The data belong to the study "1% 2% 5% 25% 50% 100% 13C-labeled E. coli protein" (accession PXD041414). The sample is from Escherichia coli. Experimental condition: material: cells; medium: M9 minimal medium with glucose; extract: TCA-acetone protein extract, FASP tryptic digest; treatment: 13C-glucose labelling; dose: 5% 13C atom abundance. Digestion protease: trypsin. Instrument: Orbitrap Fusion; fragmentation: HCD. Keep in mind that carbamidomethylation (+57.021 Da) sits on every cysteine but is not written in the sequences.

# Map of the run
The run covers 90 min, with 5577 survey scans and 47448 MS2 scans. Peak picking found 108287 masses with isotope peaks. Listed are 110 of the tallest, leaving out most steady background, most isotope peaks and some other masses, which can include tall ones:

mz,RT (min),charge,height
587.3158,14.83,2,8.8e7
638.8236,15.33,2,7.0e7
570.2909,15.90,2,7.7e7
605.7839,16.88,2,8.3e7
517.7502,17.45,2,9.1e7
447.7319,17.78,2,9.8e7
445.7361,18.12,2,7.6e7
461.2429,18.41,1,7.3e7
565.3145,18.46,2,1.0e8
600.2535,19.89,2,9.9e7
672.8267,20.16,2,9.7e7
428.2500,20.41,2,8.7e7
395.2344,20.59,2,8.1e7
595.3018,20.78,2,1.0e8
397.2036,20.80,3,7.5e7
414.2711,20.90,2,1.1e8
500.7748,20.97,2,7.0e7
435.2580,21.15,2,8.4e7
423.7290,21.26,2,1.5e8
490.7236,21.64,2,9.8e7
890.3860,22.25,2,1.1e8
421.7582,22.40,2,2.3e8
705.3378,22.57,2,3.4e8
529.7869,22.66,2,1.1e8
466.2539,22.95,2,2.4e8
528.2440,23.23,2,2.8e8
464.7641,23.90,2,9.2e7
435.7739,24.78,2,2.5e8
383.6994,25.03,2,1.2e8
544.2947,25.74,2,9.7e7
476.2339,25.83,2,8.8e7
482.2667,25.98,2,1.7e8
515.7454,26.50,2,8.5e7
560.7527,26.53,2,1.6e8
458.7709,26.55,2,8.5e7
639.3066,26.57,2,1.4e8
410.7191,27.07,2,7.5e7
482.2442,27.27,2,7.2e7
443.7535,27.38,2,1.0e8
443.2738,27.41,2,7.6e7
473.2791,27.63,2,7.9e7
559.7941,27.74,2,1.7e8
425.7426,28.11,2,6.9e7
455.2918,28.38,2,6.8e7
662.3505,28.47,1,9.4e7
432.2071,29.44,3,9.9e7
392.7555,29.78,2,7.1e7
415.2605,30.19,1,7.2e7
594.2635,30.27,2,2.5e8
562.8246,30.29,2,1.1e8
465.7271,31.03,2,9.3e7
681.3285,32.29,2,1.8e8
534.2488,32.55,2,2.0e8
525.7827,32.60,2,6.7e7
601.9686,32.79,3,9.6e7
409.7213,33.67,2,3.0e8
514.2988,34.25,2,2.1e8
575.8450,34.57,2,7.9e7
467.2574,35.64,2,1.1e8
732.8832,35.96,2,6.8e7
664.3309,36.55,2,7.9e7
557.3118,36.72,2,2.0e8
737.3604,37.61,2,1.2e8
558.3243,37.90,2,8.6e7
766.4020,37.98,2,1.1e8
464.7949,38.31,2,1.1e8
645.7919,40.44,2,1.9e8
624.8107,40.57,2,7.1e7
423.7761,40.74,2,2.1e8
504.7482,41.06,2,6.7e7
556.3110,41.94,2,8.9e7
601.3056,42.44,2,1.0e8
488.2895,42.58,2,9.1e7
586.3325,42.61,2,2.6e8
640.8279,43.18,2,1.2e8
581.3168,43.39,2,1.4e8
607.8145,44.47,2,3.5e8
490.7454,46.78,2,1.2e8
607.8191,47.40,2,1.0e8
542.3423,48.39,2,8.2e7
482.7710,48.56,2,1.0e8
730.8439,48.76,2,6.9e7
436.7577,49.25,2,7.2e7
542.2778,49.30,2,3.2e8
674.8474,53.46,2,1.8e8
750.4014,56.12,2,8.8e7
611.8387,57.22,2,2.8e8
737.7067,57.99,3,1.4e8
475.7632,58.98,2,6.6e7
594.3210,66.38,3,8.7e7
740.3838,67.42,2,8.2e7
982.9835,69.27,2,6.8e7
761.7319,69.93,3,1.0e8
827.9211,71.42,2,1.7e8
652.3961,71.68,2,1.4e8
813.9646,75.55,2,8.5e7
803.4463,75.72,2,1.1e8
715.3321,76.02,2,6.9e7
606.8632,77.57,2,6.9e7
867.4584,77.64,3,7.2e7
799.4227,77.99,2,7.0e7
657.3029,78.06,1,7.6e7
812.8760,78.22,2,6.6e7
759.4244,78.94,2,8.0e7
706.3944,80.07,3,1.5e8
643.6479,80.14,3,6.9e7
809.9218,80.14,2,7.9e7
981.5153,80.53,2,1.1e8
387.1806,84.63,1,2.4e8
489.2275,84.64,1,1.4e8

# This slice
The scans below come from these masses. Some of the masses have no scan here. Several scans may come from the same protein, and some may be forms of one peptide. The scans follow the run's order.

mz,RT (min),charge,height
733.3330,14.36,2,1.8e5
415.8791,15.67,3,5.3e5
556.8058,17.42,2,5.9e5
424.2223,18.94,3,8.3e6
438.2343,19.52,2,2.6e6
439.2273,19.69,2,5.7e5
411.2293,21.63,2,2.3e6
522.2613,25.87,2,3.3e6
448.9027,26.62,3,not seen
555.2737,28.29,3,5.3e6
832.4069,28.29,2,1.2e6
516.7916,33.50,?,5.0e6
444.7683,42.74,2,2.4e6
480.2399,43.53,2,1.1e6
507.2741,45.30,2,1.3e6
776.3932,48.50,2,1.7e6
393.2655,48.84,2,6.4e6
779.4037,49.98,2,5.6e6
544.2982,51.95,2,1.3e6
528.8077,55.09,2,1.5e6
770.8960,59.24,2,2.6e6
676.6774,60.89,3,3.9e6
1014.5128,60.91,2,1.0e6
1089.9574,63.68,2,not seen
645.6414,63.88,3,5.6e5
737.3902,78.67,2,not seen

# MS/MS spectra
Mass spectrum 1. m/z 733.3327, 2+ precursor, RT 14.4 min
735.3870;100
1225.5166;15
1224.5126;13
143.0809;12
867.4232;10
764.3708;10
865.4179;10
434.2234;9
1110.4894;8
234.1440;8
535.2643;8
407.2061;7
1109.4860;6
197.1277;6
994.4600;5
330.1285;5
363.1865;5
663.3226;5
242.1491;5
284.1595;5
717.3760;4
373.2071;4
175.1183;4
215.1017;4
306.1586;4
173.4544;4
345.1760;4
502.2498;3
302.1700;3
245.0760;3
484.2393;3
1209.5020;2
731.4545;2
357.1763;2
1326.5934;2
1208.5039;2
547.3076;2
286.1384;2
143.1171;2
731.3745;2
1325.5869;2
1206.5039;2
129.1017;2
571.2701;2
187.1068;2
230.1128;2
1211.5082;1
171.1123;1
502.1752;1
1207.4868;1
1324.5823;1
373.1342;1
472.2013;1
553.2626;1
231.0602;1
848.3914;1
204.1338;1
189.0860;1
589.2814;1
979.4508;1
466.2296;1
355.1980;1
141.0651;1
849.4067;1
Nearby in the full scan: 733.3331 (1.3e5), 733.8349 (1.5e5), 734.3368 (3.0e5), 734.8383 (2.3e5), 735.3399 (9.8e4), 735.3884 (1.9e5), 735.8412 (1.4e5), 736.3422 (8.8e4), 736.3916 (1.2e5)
Assigned peaks:
143.08  b2+
175.12  y1+
242.15  b3+
286.14  internal-AVD
306.16  y2+
330.13  internal-VDD
357.18  b4+
407.21  y3+
472.20  b5+
535.26  y4+
663.32  y5+
764.37  y6+
848.39  y7-NH3+
865.42  y7+
994.46  y8+
1109.49  y9+
1110.49  y9+ iso1
1206.50  y10-H2O+
1207.49  y10-NH3+
1224.51  y10+
1225.52  y10+ iso1
ID: AAVDDETTQQTMR
Reliability: 99%
Source protein: Threonine synthase (thrC, P00934)

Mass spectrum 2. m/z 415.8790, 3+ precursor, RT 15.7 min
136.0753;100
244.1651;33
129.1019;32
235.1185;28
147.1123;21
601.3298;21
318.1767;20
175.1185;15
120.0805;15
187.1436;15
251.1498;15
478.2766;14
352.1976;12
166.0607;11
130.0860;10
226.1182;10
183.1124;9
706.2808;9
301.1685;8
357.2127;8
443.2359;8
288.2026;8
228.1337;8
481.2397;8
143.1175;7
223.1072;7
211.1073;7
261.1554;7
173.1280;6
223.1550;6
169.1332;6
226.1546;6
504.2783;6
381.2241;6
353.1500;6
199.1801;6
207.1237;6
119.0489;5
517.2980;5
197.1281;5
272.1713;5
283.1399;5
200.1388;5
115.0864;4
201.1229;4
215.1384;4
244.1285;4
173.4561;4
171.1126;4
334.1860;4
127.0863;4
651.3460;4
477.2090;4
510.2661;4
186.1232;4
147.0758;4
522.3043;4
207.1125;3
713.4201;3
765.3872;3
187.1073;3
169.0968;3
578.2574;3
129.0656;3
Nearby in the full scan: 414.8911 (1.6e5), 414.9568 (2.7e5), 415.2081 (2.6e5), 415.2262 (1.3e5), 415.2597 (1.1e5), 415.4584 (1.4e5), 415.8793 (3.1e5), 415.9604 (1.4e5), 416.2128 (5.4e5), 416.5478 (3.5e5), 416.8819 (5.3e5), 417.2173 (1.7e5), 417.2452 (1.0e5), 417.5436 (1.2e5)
Assigned peaks:
129.10  y1-H2O+
130.09  y1-NH3+
136.08  immonium Y
147.11  y1+
187.14  a2+
197.13  b2-H2O+
215.14  b2+
244.13  y2-NH3+
261.16  y2+
318.18  y3+
334.19  b3-H2O+
352.20  b3+
481.24  y4+
522.30  b5+
578.26  y5-NH3+
651.35  b6+
765.39  b7+
ID: TIHLGENYGNK
Reliability: 99%
Source protein: Cytoplasmic alpha-amylase (amyA, P26612)

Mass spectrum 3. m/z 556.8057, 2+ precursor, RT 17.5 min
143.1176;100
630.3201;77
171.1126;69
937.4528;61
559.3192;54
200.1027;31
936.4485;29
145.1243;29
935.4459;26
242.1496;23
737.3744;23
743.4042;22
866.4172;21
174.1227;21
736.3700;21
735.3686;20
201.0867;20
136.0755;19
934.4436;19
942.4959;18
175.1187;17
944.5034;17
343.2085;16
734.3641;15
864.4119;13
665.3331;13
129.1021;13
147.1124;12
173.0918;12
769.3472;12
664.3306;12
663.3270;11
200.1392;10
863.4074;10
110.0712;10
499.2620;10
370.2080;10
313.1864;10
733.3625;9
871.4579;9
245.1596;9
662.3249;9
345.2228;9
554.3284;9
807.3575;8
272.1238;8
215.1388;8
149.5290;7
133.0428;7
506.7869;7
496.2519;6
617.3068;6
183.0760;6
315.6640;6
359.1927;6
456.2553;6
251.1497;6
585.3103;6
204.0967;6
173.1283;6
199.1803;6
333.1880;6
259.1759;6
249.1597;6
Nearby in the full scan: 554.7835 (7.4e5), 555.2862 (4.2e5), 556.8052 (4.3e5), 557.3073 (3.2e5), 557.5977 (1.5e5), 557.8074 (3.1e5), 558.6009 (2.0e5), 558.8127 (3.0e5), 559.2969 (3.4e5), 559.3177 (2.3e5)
Assigned peaks:
143.12  a2+
171.11  b2+
175.12  y1+
242.15  b3+
313.19  internal-AQL
315.66  y5++
370.21  b4+
630.32  y5+
743.40  y6+
871.46  y7+
942.50  y8+
ID: AVAQLPQETR
Reliability: 99%
Source protein: Threonine synthase (thrC, P00934)

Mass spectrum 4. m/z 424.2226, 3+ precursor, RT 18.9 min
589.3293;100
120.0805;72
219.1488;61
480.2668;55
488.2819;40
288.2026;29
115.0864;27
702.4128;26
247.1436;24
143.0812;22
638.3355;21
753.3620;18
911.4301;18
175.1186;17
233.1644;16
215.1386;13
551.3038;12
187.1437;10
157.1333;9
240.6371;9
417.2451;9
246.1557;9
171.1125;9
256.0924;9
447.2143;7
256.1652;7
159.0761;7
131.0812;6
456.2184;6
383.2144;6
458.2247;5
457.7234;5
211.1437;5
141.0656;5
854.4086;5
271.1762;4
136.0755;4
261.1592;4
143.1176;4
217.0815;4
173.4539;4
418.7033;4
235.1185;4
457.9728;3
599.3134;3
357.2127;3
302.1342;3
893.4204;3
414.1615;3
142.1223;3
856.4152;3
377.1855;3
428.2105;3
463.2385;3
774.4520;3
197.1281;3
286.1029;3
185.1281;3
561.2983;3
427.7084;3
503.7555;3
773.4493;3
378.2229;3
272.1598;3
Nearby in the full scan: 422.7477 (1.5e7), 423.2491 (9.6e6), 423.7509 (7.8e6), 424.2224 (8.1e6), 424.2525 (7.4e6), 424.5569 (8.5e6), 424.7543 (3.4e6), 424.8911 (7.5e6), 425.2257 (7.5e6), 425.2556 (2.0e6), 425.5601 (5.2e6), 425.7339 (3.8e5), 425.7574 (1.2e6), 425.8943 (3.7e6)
Assigned peaks:
120.08  immonium F
131.08  internal-GT-CO
141.07  internal-GT-H2O
143.12  internal-LG-CO
159.08  internal-GT
171.11  internal-LG
175.12  y1+
217.08  internal-TD
219.15  a2+
233.16  internal-FL-CO
235.12  internal-PH
240.64  y4++
246.16  y2+
247.14  b2+
261.16  internal-FL
272.16  internal-LGT
377.19  y7++
383.21  y3+
417.25  b4+
418.70  y8-H2O++
427.71  y8++
428.21  y8++ iso1
447.21  y9-H2O++
456.22  y9++
463.24  y4-NH3+
480.27  y4+
503.76  y10-H2O++
551.30  y5+
638.34  y6+
753.36  y7+
854.41  y8+
893.42  y9-H2O+
911.43  y9+
ID: VFLGTDSAPHAR
Reliability: 99%
Source protein: Dihydroorotase (pyrC, Q8X8N8)
Looks chimeric with: AAITAELR (2+), giving b2+ 143.08, b3+ 256.17, y2+ 288.20, b4+ 357.21, y4+ 488.28, y5+ 589.33, y6+ 702.41, y7+ 773.45

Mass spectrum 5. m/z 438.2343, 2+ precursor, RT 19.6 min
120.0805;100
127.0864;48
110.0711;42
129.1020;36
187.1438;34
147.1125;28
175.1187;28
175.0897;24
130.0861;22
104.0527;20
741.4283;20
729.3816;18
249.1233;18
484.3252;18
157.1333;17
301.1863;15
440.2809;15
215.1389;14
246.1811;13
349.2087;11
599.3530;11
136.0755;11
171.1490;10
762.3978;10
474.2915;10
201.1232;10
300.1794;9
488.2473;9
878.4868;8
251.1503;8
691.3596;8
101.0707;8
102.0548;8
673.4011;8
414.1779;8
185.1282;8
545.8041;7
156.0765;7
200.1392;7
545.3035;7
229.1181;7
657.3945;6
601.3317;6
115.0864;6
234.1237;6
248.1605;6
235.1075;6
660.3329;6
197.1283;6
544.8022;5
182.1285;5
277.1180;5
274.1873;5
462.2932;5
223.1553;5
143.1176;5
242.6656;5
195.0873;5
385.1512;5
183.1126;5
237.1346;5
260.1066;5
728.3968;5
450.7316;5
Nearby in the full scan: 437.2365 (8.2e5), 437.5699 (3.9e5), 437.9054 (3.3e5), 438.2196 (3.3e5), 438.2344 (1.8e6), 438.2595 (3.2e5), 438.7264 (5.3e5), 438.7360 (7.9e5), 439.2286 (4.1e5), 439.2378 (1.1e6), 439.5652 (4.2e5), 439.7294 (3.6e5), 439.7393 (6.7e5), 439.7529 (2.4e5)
Assigned peaks:
102.05  immonium E
110.07  immonium H
120.08  immonium F
129.10  y1-H2O+
130.09  y1-NH3+
147.11  y1+
248.16  y2+
249.12  a2+
277.12  b2+
300.18  y5++
349.21  y3+
414.18  b3+
462.29  y4+
599.35  y5+
728.40  y6+
ID: FEHITTK
Reliability: 99%
Source protein: Dihydroorotase (pyrC, Q8X8N8)

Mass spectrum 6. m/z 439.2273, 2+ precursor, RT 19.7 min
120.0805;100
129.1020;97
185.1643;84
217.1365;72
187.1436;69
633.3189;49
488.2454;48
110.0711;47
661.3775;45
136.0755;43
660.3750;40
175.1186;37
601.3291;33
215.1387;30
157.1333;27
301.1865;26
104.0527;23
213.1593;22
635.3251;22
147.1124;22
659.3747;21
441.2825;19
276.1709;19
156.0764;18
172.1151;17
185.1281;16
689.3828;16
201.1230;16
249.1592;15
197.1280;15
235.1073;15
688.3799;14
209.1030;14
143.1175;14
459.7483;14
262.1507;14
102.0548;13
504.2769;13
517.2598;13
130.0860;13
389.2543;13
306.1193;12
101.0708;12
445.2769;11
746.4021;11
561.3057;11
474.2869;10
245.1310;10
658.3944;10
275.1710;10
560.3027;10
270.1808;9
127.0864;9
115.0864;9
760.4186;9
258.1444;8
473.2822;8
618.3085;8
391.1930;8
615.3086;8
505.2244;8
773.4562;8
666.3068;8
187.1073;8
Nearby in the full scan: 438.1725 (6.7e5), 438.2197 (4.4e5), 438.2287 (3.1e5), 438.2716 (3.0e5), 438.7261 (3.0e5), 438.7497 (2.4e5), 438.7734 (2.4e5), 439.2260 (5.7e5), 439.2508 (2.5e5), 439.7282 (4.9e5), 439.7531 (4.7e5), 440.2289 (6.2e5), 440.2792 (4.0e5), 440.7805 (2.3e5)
Assigned peaks:
102.05  immonium E
104.05  immonium M
175.12  y1+
217.14  a2+
245.13  b2+
262.15  y2+
391.19  y3+
504.28  y4+
615.31  y5-H2O+
633.32  y5+
746.40  y6+
ID: MIEIESR
Reliability: 99%
Source protein: Esterase YjfP (yjfP, P39298)

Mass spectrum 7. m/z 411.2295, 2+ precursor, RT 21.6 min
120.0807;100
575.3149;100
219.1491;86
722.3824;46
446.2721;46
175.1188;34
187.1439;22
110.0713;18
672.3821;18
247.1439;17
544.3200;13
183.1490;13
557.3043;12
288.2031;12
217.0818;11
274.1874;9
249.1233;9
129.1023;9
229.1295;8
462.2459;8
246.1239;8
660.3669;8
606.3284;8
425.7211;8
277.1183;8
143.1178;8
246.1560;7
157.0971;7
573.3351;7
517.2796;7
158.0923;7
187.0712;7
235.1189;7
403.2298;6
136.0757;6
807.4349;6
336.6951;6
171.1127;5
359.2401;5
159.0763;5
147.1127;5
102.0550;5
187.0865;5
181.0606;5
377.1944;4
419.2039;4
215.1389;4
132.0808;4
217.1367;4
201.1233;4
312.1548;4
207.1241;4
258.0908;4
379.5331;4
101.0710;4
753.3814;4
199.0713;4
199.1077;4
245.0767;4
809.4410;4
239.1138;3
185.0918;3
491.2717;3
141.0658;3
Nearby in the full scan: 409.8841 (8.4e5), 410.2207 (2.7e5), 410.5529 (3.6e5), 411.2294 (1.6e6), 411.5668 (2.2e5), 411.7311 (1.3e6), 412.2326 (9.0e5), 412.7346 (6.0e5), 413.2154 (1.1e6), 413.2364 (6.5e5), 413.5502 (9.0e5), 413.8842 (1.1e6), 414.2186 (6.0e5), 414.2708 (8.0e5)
Assigned peaks:
102.06  immonium E
120.08  immonium F
158.09  y1-NH3+
175.12  y1+
199.07  internal-ES-H2O
201.12  internal-SL
217.08  internal-ES
219.15  a2+
246.16  y2+
247.14  b2+
249.12  internal-FE-CO
277.12  internal-FE
359.24  y3+
446.27  y4+
557.30  y5-H2O+
575.31  y5+
722.38  y6+
ID: VFESLAR
Reliability: 99%
Source protein: Glutathionyl-hydroquinone reductase YqjG (yqjG, P42620)

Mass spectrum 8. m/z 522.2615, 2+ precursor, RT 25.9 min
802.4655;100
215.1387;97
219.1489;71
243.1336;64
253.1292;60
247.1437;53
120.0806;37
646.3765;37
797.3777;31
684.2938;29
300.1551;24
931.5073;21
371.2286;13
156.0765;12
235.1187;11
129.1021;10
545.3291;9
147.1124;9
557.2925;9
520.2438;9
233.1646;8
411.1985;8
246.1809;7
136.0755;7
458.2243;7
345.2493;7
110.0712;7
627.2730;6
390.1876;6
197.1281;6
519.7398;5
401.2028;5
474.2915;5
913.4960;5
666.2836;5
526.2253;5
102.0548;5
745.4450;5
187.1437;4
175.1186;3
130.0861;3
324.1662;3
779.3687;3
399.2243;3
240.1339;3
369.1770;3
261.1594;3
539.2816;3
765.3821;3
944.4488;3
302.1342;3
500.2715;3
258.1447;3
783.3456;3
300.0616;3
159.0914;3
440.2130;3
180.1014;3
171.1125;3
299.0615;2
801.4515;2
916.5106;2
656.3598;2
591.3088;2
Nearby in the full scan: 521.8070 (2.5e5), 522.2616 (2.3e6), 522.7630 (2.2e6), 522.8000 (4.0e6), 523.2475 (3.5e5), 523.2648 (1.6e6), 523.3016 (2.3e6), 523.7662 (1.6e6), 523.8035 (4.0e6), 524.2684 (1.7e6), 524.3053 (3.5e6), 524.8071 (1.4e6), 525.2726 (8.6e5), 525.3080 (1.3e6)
Against scan 4, the neutral mass is about 227.14 Da lighter. Recurring here: scan 4's b2+. Shifted by that mass: that scan's y3+ to 156.08 (y1+ here), y4+ to 253.13 (y2+ here), y5+ to 324.17 (y3+ here), y6+ to 411.20 (y4+ here), y7+ to 526.23 (y5+ here).
Assigned peaks:
110.07  immonium H
120.08  immonium F
156.08  y1+
219.15  a2+
235.12  y2-H2O+
247.14  b2+
253.13  y2+
324.17  y3+
390.19  y8-H2O++
411.20  y4+
526.23  y5+
627.27  y6+
666.28  y7-H2O+
684.29  y7+
779.37  y8-H2O+
797.38  y8+
944.45  y9+
ID: VFLGTDSAPH
Reliability: 99%
Source protein: Dihydroorotase (pyrC, Q8X8N8)

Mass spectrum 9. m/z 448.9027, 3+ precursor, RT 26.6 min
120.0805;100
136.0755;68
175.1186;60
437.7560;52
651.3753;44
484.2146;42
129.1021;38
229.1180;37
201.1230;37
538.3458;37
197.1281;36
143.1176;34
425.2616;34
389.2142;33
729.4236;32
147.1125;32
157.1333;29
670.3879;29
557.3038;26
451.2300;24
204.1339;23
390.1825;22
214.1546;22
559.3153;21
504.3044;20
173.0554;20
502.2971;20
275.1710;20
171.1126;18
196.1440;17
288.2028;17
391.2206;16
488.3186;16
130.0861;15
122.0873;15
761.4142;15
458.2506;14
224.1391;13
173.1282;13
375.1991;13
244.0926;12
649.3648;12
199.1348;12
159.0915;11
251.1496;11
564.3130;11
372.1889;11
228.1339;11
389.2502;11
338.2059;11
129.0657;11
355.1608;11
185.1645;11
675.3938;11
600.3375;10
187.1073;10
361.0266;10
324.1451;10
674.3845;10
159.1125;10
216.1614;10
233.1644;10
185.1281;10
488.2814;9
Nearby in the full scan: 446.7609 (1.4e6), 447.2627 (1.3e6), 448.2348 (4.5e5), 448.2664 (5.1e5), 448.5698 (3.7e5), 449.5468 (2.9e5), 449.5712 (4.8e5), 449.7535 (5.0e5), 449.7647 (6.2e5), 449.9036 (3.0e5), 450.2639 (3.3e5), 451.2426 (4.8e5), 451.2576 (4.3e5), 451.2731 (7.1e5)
Assigned peaks:
159.09  immonium W
175.12  y1+
288.20  y2+
338.21  y5++
425.26  y3+
484.21  b4+
538.35  y4+
ID: RPDDWHLHLR
Reliability: 99%
Source protein: Dihydroorotase (pyrC, Q8X8N8)

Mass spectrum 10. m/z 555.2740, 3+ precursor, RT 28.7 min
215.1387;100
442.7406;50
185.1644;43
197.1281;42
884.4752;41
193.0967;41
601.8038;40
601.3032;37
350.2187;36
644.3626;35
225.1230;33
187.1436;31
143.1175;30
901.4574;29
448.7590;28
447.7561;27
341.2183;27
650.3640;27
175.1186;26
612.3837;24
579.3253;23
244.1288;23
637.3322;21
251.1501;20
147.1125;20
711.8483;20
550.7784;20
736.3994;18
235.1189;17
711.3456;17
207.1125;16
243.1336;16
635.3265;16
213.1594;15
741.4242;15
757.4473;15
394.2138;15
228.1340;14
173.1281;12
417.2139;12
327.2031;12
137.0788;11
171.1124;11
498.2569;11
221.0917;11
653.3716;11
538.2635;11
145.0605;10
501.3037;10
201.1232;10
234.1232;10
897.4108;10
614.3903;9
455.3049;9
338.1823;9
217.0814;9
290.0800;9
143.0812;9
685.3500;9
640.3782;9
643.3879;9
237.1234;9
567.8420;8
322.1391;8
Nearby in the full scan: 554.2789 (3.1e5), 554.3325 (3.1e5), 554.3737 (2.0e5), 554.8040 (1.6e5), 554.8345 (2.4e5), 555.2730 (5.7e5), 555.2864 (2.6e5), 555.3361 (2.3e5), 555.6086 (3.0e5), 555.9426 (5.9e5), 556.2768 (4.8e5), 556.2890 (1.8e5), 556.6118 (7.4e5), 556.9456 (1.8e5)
Assigned peaks:
175.12  y1+
215.14  a2+
225.12  b2-H2O+
243.13  b2+
322.14  internal-GYT
338.18  y2+
394.21  y7++
442.74  y8++
498.26  y9-H2O++
550.78  y10++
579.33  y5+
601.30  y11++
601.80  y11++ iso1
650.36  y6+
711.35  y13++
711.85  y13++ iso1
884.48  y8+
ID: ELGYTSEPHAAVAYR
Reliability: 99%
Source protein: Threonine synthase (thrC, P00934)

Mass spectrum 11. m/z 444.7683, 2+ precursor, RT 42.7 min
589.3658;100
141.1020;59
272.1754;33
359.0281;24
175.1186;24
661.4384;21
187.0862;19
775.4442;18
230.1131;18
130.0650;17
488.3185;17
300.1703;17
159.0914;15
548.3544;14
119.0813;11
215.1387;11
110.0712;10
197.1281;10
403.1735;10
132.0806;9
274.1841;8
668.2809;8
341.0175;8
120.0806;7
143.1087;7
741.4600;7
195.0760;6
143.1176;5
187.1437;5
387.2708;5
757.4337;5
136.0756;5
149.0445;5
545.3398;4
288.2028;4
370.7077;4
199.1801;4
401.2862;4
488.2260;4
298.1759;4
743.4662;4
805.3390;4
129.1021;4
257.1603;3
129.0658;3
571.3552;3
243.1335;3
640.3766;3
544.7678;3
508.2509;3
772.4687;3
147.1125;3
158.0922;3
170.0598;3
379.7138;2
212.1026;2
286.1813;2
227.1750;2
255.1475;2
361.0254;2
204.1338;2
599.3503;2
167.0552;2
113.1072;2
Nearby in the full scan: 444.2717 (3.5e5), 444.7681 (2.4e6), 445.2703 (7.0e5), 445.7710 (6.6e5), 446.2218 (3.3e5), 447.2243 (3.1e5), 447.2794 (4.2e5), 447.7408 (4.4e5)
Assigned peaks:
158.09  y1-NH3+
159.09  immonium W
175.12  y1+
187.14  internal-TL-CO
197.13  internal-TL-H2O
215.14  internal-TL
257.16  y2-NH3+
272.18  a2+
274.18  y2+
286.18  y5-H2O++
300.17  b2+
379.71  y6-NH3++
387.27  y3+
488.32  y4+
571.36  y5-H2O+
589.37  y5+
757.43  y6-H2O+
775.44  y6+
ID: LWTTLVR
Reliability: 99%
Source protein: Glutathionyl-hydroquinone reductase YqjG (yqjG, P42620)

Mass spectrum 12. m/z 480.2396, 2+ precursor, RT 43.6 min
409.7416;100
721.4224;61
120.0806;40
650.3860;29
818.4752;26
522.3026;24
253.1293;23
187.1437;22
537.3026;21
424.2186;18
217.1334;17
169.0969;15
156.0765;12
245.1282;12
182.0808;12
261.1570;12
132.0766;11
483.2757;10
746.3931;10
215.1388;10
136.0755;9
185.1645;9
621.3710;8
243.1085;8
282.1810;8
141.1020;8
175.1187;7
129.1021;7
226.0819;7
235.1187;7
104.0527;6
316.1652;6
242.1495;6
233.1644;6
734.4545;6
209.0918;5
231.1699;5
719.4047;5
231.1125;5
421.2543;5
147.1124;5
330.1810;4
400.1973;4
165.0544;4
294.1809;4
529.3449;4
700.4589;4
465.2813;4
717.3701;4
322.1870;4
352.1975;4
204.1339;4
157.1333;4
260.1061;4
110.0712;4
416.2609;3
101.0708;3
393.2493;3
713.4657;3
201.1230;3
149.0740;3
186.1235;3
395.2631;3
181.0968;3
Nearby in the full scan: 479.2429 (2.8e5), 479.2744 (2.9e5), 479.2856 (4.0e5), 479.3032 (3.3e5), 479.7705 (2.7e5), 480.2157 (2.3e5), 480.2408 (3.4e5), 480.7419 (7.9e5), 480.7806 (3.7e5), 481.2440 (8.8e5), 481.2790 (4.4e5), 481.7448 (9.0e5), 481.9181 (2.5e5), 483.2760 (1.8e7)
Assigned peaks:
101.07  immonium Q
110.07  immonium H
120.08  immonium F
156.08  y1+
226.08  b2-NH3+
235.12  y2-H2O+
243.11  b2+
253.13  y2+
400.20  y3+
717.37  y6+
ID: NQGLFFPH
Reliability: 50%
Source protein: Threonine synthase (thrC, P00934), if the peptide is right

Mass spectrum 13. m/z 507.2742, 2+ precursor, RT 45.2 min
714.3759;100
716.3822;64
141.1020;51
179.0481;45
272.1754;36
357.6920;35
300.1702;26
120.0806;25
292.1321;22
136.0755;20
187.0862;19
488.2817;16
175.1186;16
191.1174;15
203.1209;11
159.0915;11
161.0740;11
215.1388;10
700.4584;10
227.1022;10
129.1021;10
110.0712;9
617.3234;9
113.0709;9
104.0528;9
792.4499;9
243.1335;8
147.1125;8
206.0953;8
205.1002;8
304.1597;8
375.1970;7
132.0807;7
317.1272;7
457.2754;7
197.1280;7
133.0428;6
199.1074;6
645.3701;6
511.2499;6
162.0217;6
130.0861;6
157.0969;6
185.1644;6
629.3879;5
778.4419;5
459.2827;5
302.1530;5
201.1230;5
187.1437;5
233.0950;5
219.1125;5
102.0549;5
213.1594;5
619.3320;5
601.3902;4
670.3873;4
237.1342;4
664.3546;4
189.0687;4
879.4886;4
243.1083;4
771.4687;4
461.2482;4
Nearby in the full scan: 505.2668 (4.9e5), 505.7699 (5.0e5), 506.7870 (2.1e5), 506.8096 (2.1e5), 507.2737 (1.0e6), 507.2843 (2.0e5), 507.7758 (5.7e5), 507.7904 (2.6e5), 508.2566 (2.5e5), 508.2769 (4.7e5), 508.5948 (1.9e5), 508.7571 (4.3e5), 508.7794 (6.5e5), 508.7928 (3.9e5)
Assigned peaks:
102.05  immonium E
159.09  immonium W
175.12  y1+
272.18  a2+
300.17  b2+
304.16  y2+
357.69  y6++
375.20  y3+
488.28  y4+
617.32  y5+
714.38  y6+
ID: LWPELAER
Reliability: 99%
Source protein: Cytoplasmic alpha-amylase (amyA, P26612)

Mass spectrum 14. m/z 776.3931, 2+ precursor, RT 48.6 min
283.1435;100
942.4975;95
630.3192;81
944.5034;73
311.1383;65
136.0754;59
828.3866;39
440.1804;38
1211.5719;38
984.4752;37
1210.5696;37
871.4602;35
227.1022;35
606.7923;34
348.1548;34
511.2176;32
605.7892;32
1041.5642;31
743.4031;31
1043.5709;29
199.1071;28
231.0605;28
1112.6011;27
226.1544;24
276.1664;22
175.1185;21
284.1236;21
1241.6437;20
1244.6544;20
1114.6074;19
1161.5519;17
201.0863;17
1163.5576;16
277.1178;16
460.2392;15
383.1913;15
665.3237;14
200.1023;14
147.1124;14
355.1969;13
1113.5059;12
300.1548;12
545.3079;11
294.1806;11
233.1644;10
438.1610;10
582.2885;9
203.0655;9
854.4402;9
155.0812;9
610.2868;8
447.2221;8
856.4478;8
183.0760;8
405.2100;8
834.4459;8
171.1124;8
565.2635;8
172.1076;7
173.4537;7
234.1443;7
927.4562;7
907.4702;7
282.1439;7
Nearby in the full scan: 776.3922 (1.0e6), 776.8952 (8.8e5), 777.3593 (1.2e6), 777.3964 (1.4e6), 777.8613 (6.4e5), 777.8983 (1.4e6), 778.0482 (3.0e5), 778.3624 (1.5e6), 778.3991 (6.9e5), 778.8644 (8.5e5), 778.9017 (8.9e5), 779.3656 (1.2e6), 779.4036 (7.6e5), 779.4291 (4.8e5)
Compared with scan 3, this peptide measures about 439.17 Da heavier. Shared peaks include that scan's y1+, y5+, y6+, y7+ and y8+. Moved by the same mass: scan 3's b2+ to 610.29 (b5+ here).
Assigned peaks:
136.08  immonium Y
171.11  internal-AV
172.11  internal-AQ-CO
175.12  y1+
183.08  internal-EA-H2O
200.10  internal-AQ
201.09  internal-EA
276.17  y2+
277.12  internal-FE
282.14  internal-EAV-H2O
283.14  a2+
300.15  internal-EAV
311.14  b2+
348.15  internal-FEA
405.21  y3+
440.18  b3+
447.22  internal-FEAV
511.22  b4+
582.29  a5+
610.29  b5+
630.32  y5+
743.40  y6+
854.44  y7-NH3+
871.46  y7+
942.50  y8+
1041.56  y9+
1112.60  y10+
1241.64  y11+
ID: YFEAVAQLPQETR
Reliability: 99%
Source protein: Threonine synthase (thrC, P00934)

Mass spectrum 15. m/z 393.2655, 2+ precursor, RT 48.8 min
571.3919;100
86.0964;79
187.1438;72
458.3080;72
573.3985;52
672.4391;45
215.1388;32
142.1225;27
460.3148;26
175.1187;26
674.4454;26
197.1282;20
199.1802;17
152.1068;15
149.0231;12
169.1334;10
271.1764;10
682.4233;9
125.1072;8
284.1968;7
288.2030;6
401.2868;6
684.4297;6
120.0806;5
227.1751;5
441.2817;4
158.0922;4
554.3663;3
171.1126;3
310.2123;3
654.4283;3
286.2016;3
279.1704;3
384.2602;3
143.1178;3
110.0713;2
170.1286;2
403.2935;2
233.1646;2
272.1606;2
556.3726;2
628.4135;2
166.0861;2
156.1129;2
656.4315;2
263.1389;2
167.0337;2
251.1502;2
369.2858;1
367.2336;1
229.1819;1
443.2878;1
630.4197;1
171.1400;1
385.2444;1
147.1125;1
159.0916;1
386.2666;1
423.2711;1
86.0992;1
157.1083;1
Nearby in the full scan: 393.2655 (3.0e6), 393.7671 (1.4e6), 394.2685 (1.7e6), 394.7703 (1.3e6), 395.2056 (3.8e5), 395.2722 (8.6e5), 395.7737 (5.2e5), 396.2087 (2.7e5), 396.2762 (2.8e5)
Assigned peaks:
86.10  immonium L/I
143.12  internal-LG-CO
157.11  y1-H2O+
158.09  y1-NH3+
171.11  internal-LG
175.12  y1+
187.14  a2+
197.13  b2-H2O+
199.18  internal-LL-CO
215.14  b2+
227.18  internal-LL
271.18  y2-NH3+
272.16  internal-TLG
284.20  internal-LGL
286.20  y5++
288.20  y2+
310.21  b3-H2O+
367.23  b4-H2O+
384.26  precursor-H2O++
385.24  b4+
401.29  y3+
441.28  y4-NH3+
458.31  y4+
554.37  y5-NH3+
571.39  y5+
654.43  y6-H2O+
672.44  y6+
ID: LTLGLLR
Reliability: 99%
Source protein: Periplasmic serine endoprotease DegP (degP, P0C0V1)

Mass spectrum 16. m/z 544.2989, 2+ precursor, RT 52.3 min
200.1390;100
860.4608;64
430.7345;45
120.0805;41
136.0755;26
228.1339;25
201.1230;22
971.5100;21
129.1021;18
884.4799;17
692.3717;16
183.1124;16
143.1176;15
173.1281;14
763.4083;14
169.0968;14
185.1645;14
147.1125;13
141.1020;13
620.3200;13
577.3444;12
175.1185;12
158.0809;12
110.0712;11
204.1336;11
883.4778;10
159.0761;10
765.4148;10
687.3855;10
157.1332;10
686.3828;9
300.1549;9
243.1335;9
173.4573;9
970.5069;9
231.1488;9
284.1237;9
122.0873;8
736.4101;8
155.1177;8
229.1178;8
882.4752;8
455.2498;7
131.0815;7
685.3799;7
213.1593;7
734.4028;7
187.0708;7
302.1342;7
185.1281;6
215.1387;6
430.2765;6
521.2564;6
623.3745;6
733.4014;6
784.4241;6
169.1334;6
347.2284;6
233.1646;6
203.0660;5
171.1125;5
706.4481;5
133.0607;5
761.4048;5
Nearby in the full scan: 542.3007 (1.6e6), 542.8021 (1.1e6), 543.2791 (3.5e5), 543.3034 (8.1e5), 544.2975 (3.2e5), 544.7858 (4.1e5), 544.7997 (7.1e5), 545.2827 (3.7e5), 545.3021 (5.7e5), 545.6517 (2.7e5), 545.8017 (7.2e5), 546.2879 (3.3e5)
Assigned peaks:
120.08  immonium F
175.12  y1+
200.14  a2+
228.13  b2+
284.12  internal-PAD
430.28  y4+
430.73  y8++
577.34  y5+
692.37  y6+
763.41  y7+
860.46  y8+
ID: NLPADFAALR
Reliability: 99%
Source protein: Threonine synthase (thrC, P00934)

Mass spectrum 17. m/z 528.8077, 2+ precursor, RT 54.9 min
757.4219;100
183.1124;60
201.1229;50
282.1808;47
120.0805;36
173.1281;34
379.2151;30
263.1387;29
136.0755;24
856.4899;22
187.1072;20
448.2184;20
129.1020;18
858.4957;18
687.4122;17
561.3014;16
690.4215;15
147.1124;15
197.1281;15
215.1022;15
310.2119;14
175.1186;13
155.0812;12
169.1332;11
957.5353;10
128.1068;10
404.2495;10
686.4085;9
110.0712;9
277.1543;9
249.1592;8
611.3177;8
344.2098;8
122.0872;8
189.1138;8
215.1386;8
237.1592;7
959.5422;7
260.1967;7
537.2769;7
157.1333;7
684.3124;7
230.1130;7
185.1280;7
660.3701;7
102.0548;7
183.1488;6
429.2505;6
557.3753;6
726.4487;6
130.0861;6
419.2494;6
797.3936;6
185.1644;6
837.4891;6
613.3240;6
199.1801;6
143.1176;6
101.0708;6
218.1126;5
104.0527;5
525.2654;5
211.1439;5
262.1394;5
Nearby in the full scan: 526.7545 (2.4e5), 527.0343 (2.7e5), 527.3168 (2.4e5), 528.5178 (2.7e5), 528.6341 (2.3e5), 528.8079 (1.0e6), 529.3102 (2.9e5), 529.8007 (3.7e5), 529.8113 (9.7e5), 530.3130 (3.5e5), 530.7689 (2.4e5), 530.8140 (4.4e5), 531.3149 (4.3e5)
Assigned peaks:
129.10  y1-H2O+
130.09  y1-NH3+
147.11  y1+
169.13  internal-VP-CO
173.13  a2+
183.11  b2-H2O+
197.13  internal-VP
201.12  b2+
262.14  y2+
282.18  b3-H2O+
310.21  internal-PVL
379.22  y6++
448.22  y3+
561.30  y4+
611.32  internal-PVLWD
660.37  y5+
757.42  y6+
856.49  y7+
957.54  y8+
ID: VTVPVLWDK
Reliability: 99%
Source protein: Glutathionyl-hydroquinone reductase YqjG (yqjG, P42620)

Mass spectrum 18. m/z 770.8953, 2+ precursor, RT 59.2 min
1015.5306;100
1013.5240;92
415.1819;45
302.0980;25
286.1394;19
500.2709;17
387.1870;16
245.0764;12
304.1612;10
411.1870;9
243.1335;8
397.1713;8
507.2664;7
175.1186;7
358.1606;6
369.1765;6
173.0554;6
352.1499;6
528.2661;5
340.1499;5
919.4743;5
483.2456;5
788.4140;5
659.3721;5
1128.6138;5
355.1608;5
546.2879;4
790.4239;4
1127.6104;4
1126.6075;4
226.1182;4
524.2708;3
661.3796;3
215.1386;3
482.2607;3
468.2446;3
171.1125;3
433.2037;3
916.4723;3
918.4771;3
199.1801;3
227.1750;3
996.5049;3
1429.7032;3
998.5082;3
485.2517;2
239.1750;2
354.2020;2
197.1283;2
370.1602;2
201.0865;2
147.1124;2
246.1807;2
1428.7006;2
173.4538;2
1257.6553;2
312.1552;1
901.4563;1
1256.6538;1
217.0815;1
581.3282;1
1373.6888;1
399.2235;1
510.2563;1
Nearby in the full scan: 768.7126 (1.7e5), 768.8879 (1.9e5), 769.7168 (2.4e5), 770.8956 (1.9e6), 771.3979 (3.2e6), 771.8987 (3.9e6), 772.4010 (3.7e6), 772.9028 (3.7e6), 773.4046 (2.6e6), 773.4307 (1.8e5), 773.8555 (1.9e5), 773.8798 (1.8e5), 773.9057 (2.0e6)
Assigned peaks:
171.11  b2+
173.06  internal-GD
175.12  y1+
199.18  internal-IL-CO
215.14  internal-EI-CO
217.08  internal-DE-CO
226.12  internal-PQ
227.18  internal-IL
243.13  internal-EI
245.08  internal-DE
286.14  b3+
302.10  internal-GDE
304.16  y2+
340.15  internal-DEI-H2O
355.16  internal-PQE
358.16  internal-DEI
387.19  a4+
397.17  b4-H2O+
415.18  b4+
433.20  y3+
468.24  internal-EIPQ
500.27  a5+
507.27  y8++
510.26  b5-H2O+
528.27  b5+
546.29  y4+
581.33  internal-PQEIL
659.37  y5+
788.41  y6+
916.47  y7+
996.50  y8-NH3+
1013.52  y8+
1126.61  y9+
1127.61  y9+ iso1
1128.61  y9+ iso2
ID: IGDEIPQEILEER
Reliability: 99%
Source protein: Threonine synthase (thrC, P00934)

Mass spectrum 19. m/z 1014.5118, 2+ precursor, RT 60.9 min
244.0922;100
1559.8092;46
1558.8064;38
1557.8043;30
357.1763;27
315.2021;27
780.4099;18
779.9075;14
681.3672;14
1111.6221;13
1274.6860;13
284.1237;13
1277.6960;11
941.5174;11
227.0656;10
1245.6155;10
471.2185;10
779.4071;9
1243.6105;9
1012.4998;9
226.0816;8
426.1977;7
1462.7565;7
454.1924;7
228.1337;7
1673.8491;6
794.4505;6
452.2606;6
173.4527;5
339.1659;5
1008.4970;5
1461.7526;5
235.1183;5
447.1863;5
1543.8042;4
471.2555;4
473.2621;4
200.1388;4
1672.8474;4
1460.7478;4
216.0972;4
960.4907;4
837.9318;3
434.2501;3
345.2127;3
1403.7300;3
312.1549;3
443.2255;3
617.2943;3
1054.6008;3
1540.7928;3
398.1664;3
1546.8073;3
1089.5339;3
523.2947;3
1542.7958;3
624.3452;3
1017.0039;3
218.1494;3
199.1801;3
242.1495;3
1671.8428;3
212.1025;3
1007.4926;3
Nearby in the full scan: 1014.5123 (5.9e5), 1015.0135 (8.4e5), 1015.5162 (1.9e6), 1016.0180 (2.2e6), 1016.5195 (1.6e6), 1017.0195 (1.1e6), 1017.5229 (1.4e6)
Assigned peaks:
200.14  y2-H2O+
212.10  internal-NP
216.10  a2+
218.15  y2+
226.08  b2-H2O+
227.07  b2-NH3+
228.13  internal-LN
235.12  internal-HP
242.15  internal-QL
244.09  b2+
284.12  internal-PGE
315.20  y3+
339.17  b3-H2O+
357.18  b3+
398.17  internal-NPGE
434.25  y4-H2O+
443.23  a4+
447.19  internal-PGEY
452.26  y4+
454.19  b4-NH3+
471.22  b4+
523.29  y5+
617.29  internal-PGEYGL
624.35  y6+
681.37  y7+
779.41  y15++
779.91  y15++ iso1
780.41  y15++ iso2
794.45  y8+
941.52  y9+
1054.60  y10+
1111.62  y11+
1274.69  y12+
1403.73  y13+
1460.75  y14+
1461.75  y14+ iso1
1462.76  y14+ iso2
1557.80  y15+
1558.81  y15+ iso1
1559.81  y15+ iso2
1671.84  y16+
1672.85  y16+ iso1
1673.85  y16+ iso2
ID: DQLNPGEYGLFLGTAHPAK
Reliability: 99%
Source protein: Threonine synthase (thrC, P00934)

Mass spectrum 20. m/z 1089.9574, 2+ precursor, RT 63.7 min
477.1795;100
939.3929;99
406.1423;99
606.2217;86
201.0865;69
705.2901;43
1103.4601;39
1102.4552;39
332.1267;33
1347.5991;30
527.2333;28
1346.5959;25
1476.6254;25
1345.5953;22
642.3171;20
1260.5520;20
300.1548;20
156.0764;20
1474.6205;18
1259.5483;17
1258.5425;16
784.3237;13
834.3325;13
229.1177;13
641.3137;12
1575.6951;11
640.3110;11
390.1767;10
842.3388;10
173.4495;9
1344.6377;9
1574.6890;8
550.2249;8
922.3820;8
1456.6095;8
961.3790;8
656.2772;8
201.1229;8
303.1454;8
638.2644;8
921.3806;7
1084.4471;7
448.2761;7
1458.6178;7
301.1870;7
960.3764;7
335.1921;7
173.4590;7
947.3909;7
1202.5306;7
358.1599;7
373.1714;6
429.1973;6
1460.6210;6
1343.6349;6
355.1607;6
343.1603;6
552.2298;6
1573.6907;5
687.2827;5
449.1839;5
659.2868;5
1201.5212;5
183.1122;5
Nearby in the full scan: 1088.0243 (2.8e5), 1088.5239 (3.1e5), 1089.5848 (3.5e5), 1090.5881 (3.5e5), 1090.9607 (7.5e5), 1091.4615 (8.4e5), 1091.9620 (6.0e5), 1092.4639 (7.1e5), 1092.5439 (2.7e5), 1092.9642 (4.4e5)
Assigned peaks:
156.08  y1+
201.09  internal-AE
201.12  internal-EV-CO
229.12  internal-EV
300.15  internal-AEV
303.15  y2+
332.13  internal-MAE
358.16  internal-EVE
373.17  internal-VESG
390.18  y3+
406.14  b3+
429.20  internal-AEVE
449.18  a4+
477.18  b4+
527.23  y4+
550.22  internal-PGEEH
606.22  b5+
638.26  y5-H2O+
656.28  y5+
687.28  b6-H2O+
705.29  b6+
834.33  b7+
842.34  y7+
939.39  y8+
960.38  b9-H2O+
961.38  b9-H2O+ iso1
1084.45  y9-H2O+
1102.46  y9+
1103.46  y9+ iso1
1201.52  y10+
1202.53  y10+ iso1
1258.54  y11+
1259.55  y11+ iso1
1260.55  y11+ iso2
1456.61  y13-H2O+
1474.62  y13+
1573.69  y14+
1574.69  y14+ iso1
1575.70  y14+ iso2
ID: (pyro)-QYMAEVESGVYPGEEHSFH
Reliability: 99%
Source protein: 3-methyl-2-oxobutanoate hydroxymethyltransferase (panB, P31057)

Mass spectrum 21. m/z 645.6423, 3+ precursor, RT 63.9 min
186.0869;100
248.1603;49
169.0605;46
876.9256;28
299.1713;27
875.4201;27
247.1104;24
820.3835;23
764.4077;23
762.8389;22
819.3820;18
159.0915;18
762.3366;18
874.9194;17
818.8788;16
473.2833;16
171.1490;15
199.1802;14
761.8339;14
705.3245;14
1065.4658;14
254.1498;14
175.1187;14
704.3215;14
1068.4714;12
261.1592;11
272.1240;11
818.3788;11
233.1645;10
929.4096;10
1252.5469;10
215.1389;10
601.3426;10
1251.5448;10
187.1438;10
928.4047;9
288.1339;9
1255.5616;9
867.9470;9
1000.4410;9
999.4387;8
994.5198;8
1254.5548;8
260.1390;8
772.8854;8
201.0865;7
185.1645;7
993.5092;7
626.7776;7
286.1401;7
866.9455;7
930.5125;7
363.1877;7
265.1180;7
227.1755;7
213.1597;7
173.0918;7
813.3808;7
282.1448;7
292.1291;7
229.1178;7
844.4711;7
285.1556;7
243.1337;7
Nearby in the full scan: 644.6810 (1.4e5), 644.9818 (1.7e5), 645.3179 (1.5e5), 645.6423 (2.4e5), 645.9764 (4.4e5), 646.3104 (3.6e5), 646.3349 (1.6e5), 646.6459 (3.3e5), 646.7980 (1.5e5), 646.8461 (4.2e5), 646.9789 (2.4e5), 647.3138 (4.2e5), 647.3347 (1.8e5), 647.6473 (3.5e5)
Assigned peaks:
159.09  immonium W
169.06  b2-NH3+
173.09  y3-H2O++
186.09  b2+
248.16  y2+
272.12  internal-DGV
282.14  b3-NH3+
286.14  internal-IDG
299.17  b3+
363.19  y3+
704.32  y11++
761.83  y12++
762.34  y12++ iso1
762.84  y12++ iso2
813.38  y6+
818.38  y13++
818.88  y13++ iso1
819.38  y13++ iso2
874.92  y14++
875.42  y14++ iso1
928.40  y7+
929.41  y7+ iso1
1065.47  y8+
1251.54  y9+
1252.55  y9+ iso1
ID: GQLIDGVWHDTWYDTK isolated at M+1
Reliability: 99%
Source protein: Glutathionyl-hydroquinone reductase YqjG (yqjG, P42620)

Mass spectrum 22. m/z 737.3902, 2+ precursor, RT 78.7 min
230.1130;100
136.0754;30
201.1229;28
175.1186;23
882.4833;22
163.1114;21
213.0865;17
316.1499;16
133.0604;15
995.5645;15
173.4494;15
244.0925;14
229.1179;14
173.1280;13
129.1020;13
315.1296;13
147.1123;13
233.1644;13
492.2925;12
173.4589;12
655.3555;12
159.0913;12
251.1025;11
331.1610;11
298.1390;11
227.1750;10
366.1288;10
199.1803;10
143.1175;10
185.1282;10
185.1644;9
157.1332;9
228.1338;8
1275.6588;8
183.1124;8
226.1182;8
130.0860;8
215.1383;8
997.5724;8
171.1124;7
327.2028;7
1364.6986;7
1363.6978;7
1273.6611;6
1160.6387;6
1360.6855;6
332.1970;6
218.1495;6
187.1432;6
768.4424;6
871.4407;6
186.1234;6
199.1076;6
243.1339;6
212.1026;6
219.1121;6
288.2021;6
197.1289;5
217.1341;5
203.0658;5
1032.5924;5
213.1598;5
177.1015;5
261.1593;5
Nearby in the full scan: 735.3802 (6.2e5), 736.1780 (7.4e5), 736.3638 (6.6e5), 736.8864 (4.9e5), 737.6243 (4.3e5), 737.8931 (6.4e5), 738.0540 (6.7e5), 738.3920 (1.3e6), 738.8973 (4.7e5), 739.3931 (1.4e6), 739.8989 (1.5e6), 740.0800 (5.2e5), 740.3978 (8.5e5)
Assigned peaks:
136.08  immonium Y
173.13  a2+
175.12  y1+
183.11  b2-H2O+
201.12  b2+
288.20  y2+
298.14  b3-H2O+
316.15  b3+
366.13  internal-SDY
492.29  y4+
655.36  y5+
768.44  y6+
882.48  y7+
995.56  y8+
1273.66  y10+
1360.69  y11+
ID: ISDYLNLYGFLR
Reliability: 99%
Source protein: Glutathionyl-hydroquinone reductase YqjG (yqjG, P42620)

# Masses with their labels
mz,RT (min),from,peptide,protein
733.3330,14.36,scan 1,AAVDDETTQQTMR,thrC
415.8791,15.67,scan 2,TIHLGENYGNK,amyA
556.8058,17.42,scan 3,AVAQLPQETR,thrC
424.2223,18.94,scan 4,VFLGTDSAPHAR,pyrC
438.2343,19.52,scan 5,FEHITTK,pyrC
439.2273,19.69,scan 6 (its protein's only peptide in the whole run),MIEIESR,yjfP (rests on one peptide)
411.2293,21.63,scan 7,VFESLAR,yqjG
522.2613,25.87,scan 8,VFLGTDSAPH,pyrC
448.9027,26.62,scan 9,RPDDWHLHLR,pyrC
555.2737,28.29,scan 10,ELGYTSEPHAAVAYR,thrC
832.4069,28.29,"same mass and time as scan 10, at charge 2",ELGYTSEPHAAVAYR,thrC
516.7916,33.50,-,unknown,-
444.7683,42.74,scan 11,LWTTLVR,yqjG
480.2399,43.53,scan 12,NQGLFFPH (uncertain),"thrC, if the peptide is right"
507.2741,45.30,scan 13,LWPELAER,amyA
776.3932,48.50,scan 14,YFEAVAQLPQETR,thrC
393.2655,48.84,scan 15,LTLGLLR,degP
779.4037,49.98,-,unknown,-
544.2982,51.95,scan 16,NLPADFAALR,thrC
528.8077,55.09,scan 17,VTVPVLWDK,yqjG
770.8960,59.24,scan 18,IGDEIPQEILEER,thrC
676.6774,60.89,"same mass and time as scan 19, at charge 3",DQLNPGEYGLFLGTAHPAK,thrC
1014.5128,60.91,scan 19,DQLNPGEYGLFLGTAHPAK,thrC
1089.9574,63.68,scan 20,(pyro)-QYMAEVESGVYPGEEHSFH,panB
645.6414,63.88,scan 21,GQLIDGVWHDTWYDTK isolated at M+1,yqjG
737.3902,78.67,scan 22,ISDYLNLYGFLR,yqjG

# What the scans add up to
- Scans 1, 3, 10, 14, 16, 18 and 19: 7 peptides of Threonine synthase (thrC, P00934). These scans cover residues 63-75, 226-238, 329-341, 345-359, 363-381 and 412-421 of its 428 residues. Scan 12 may belong here too.
- Scans 2 and 13: 2 peptides of Cytoplasmic alpha-amylase (amyA, P26612). These scans cover residues 20-27 and 446-456 of its 495 residues.
- Scans 4, 5, 8 and 9: 4 peptides of Dihydroorotase (pyrC, Q8X8N8). These scans cover residues 12-21, 176-182 and 246-257 of its 348 residues.
- Scans 7, 11, 17, 21 and 22: 5 peptides of Glutathionyl-hydroquinone reductase YqjG (yqjG, P42620). These scans cover residues 2-17, 131-139, 213-219, 242-248 and 264-275 of its 328 residues.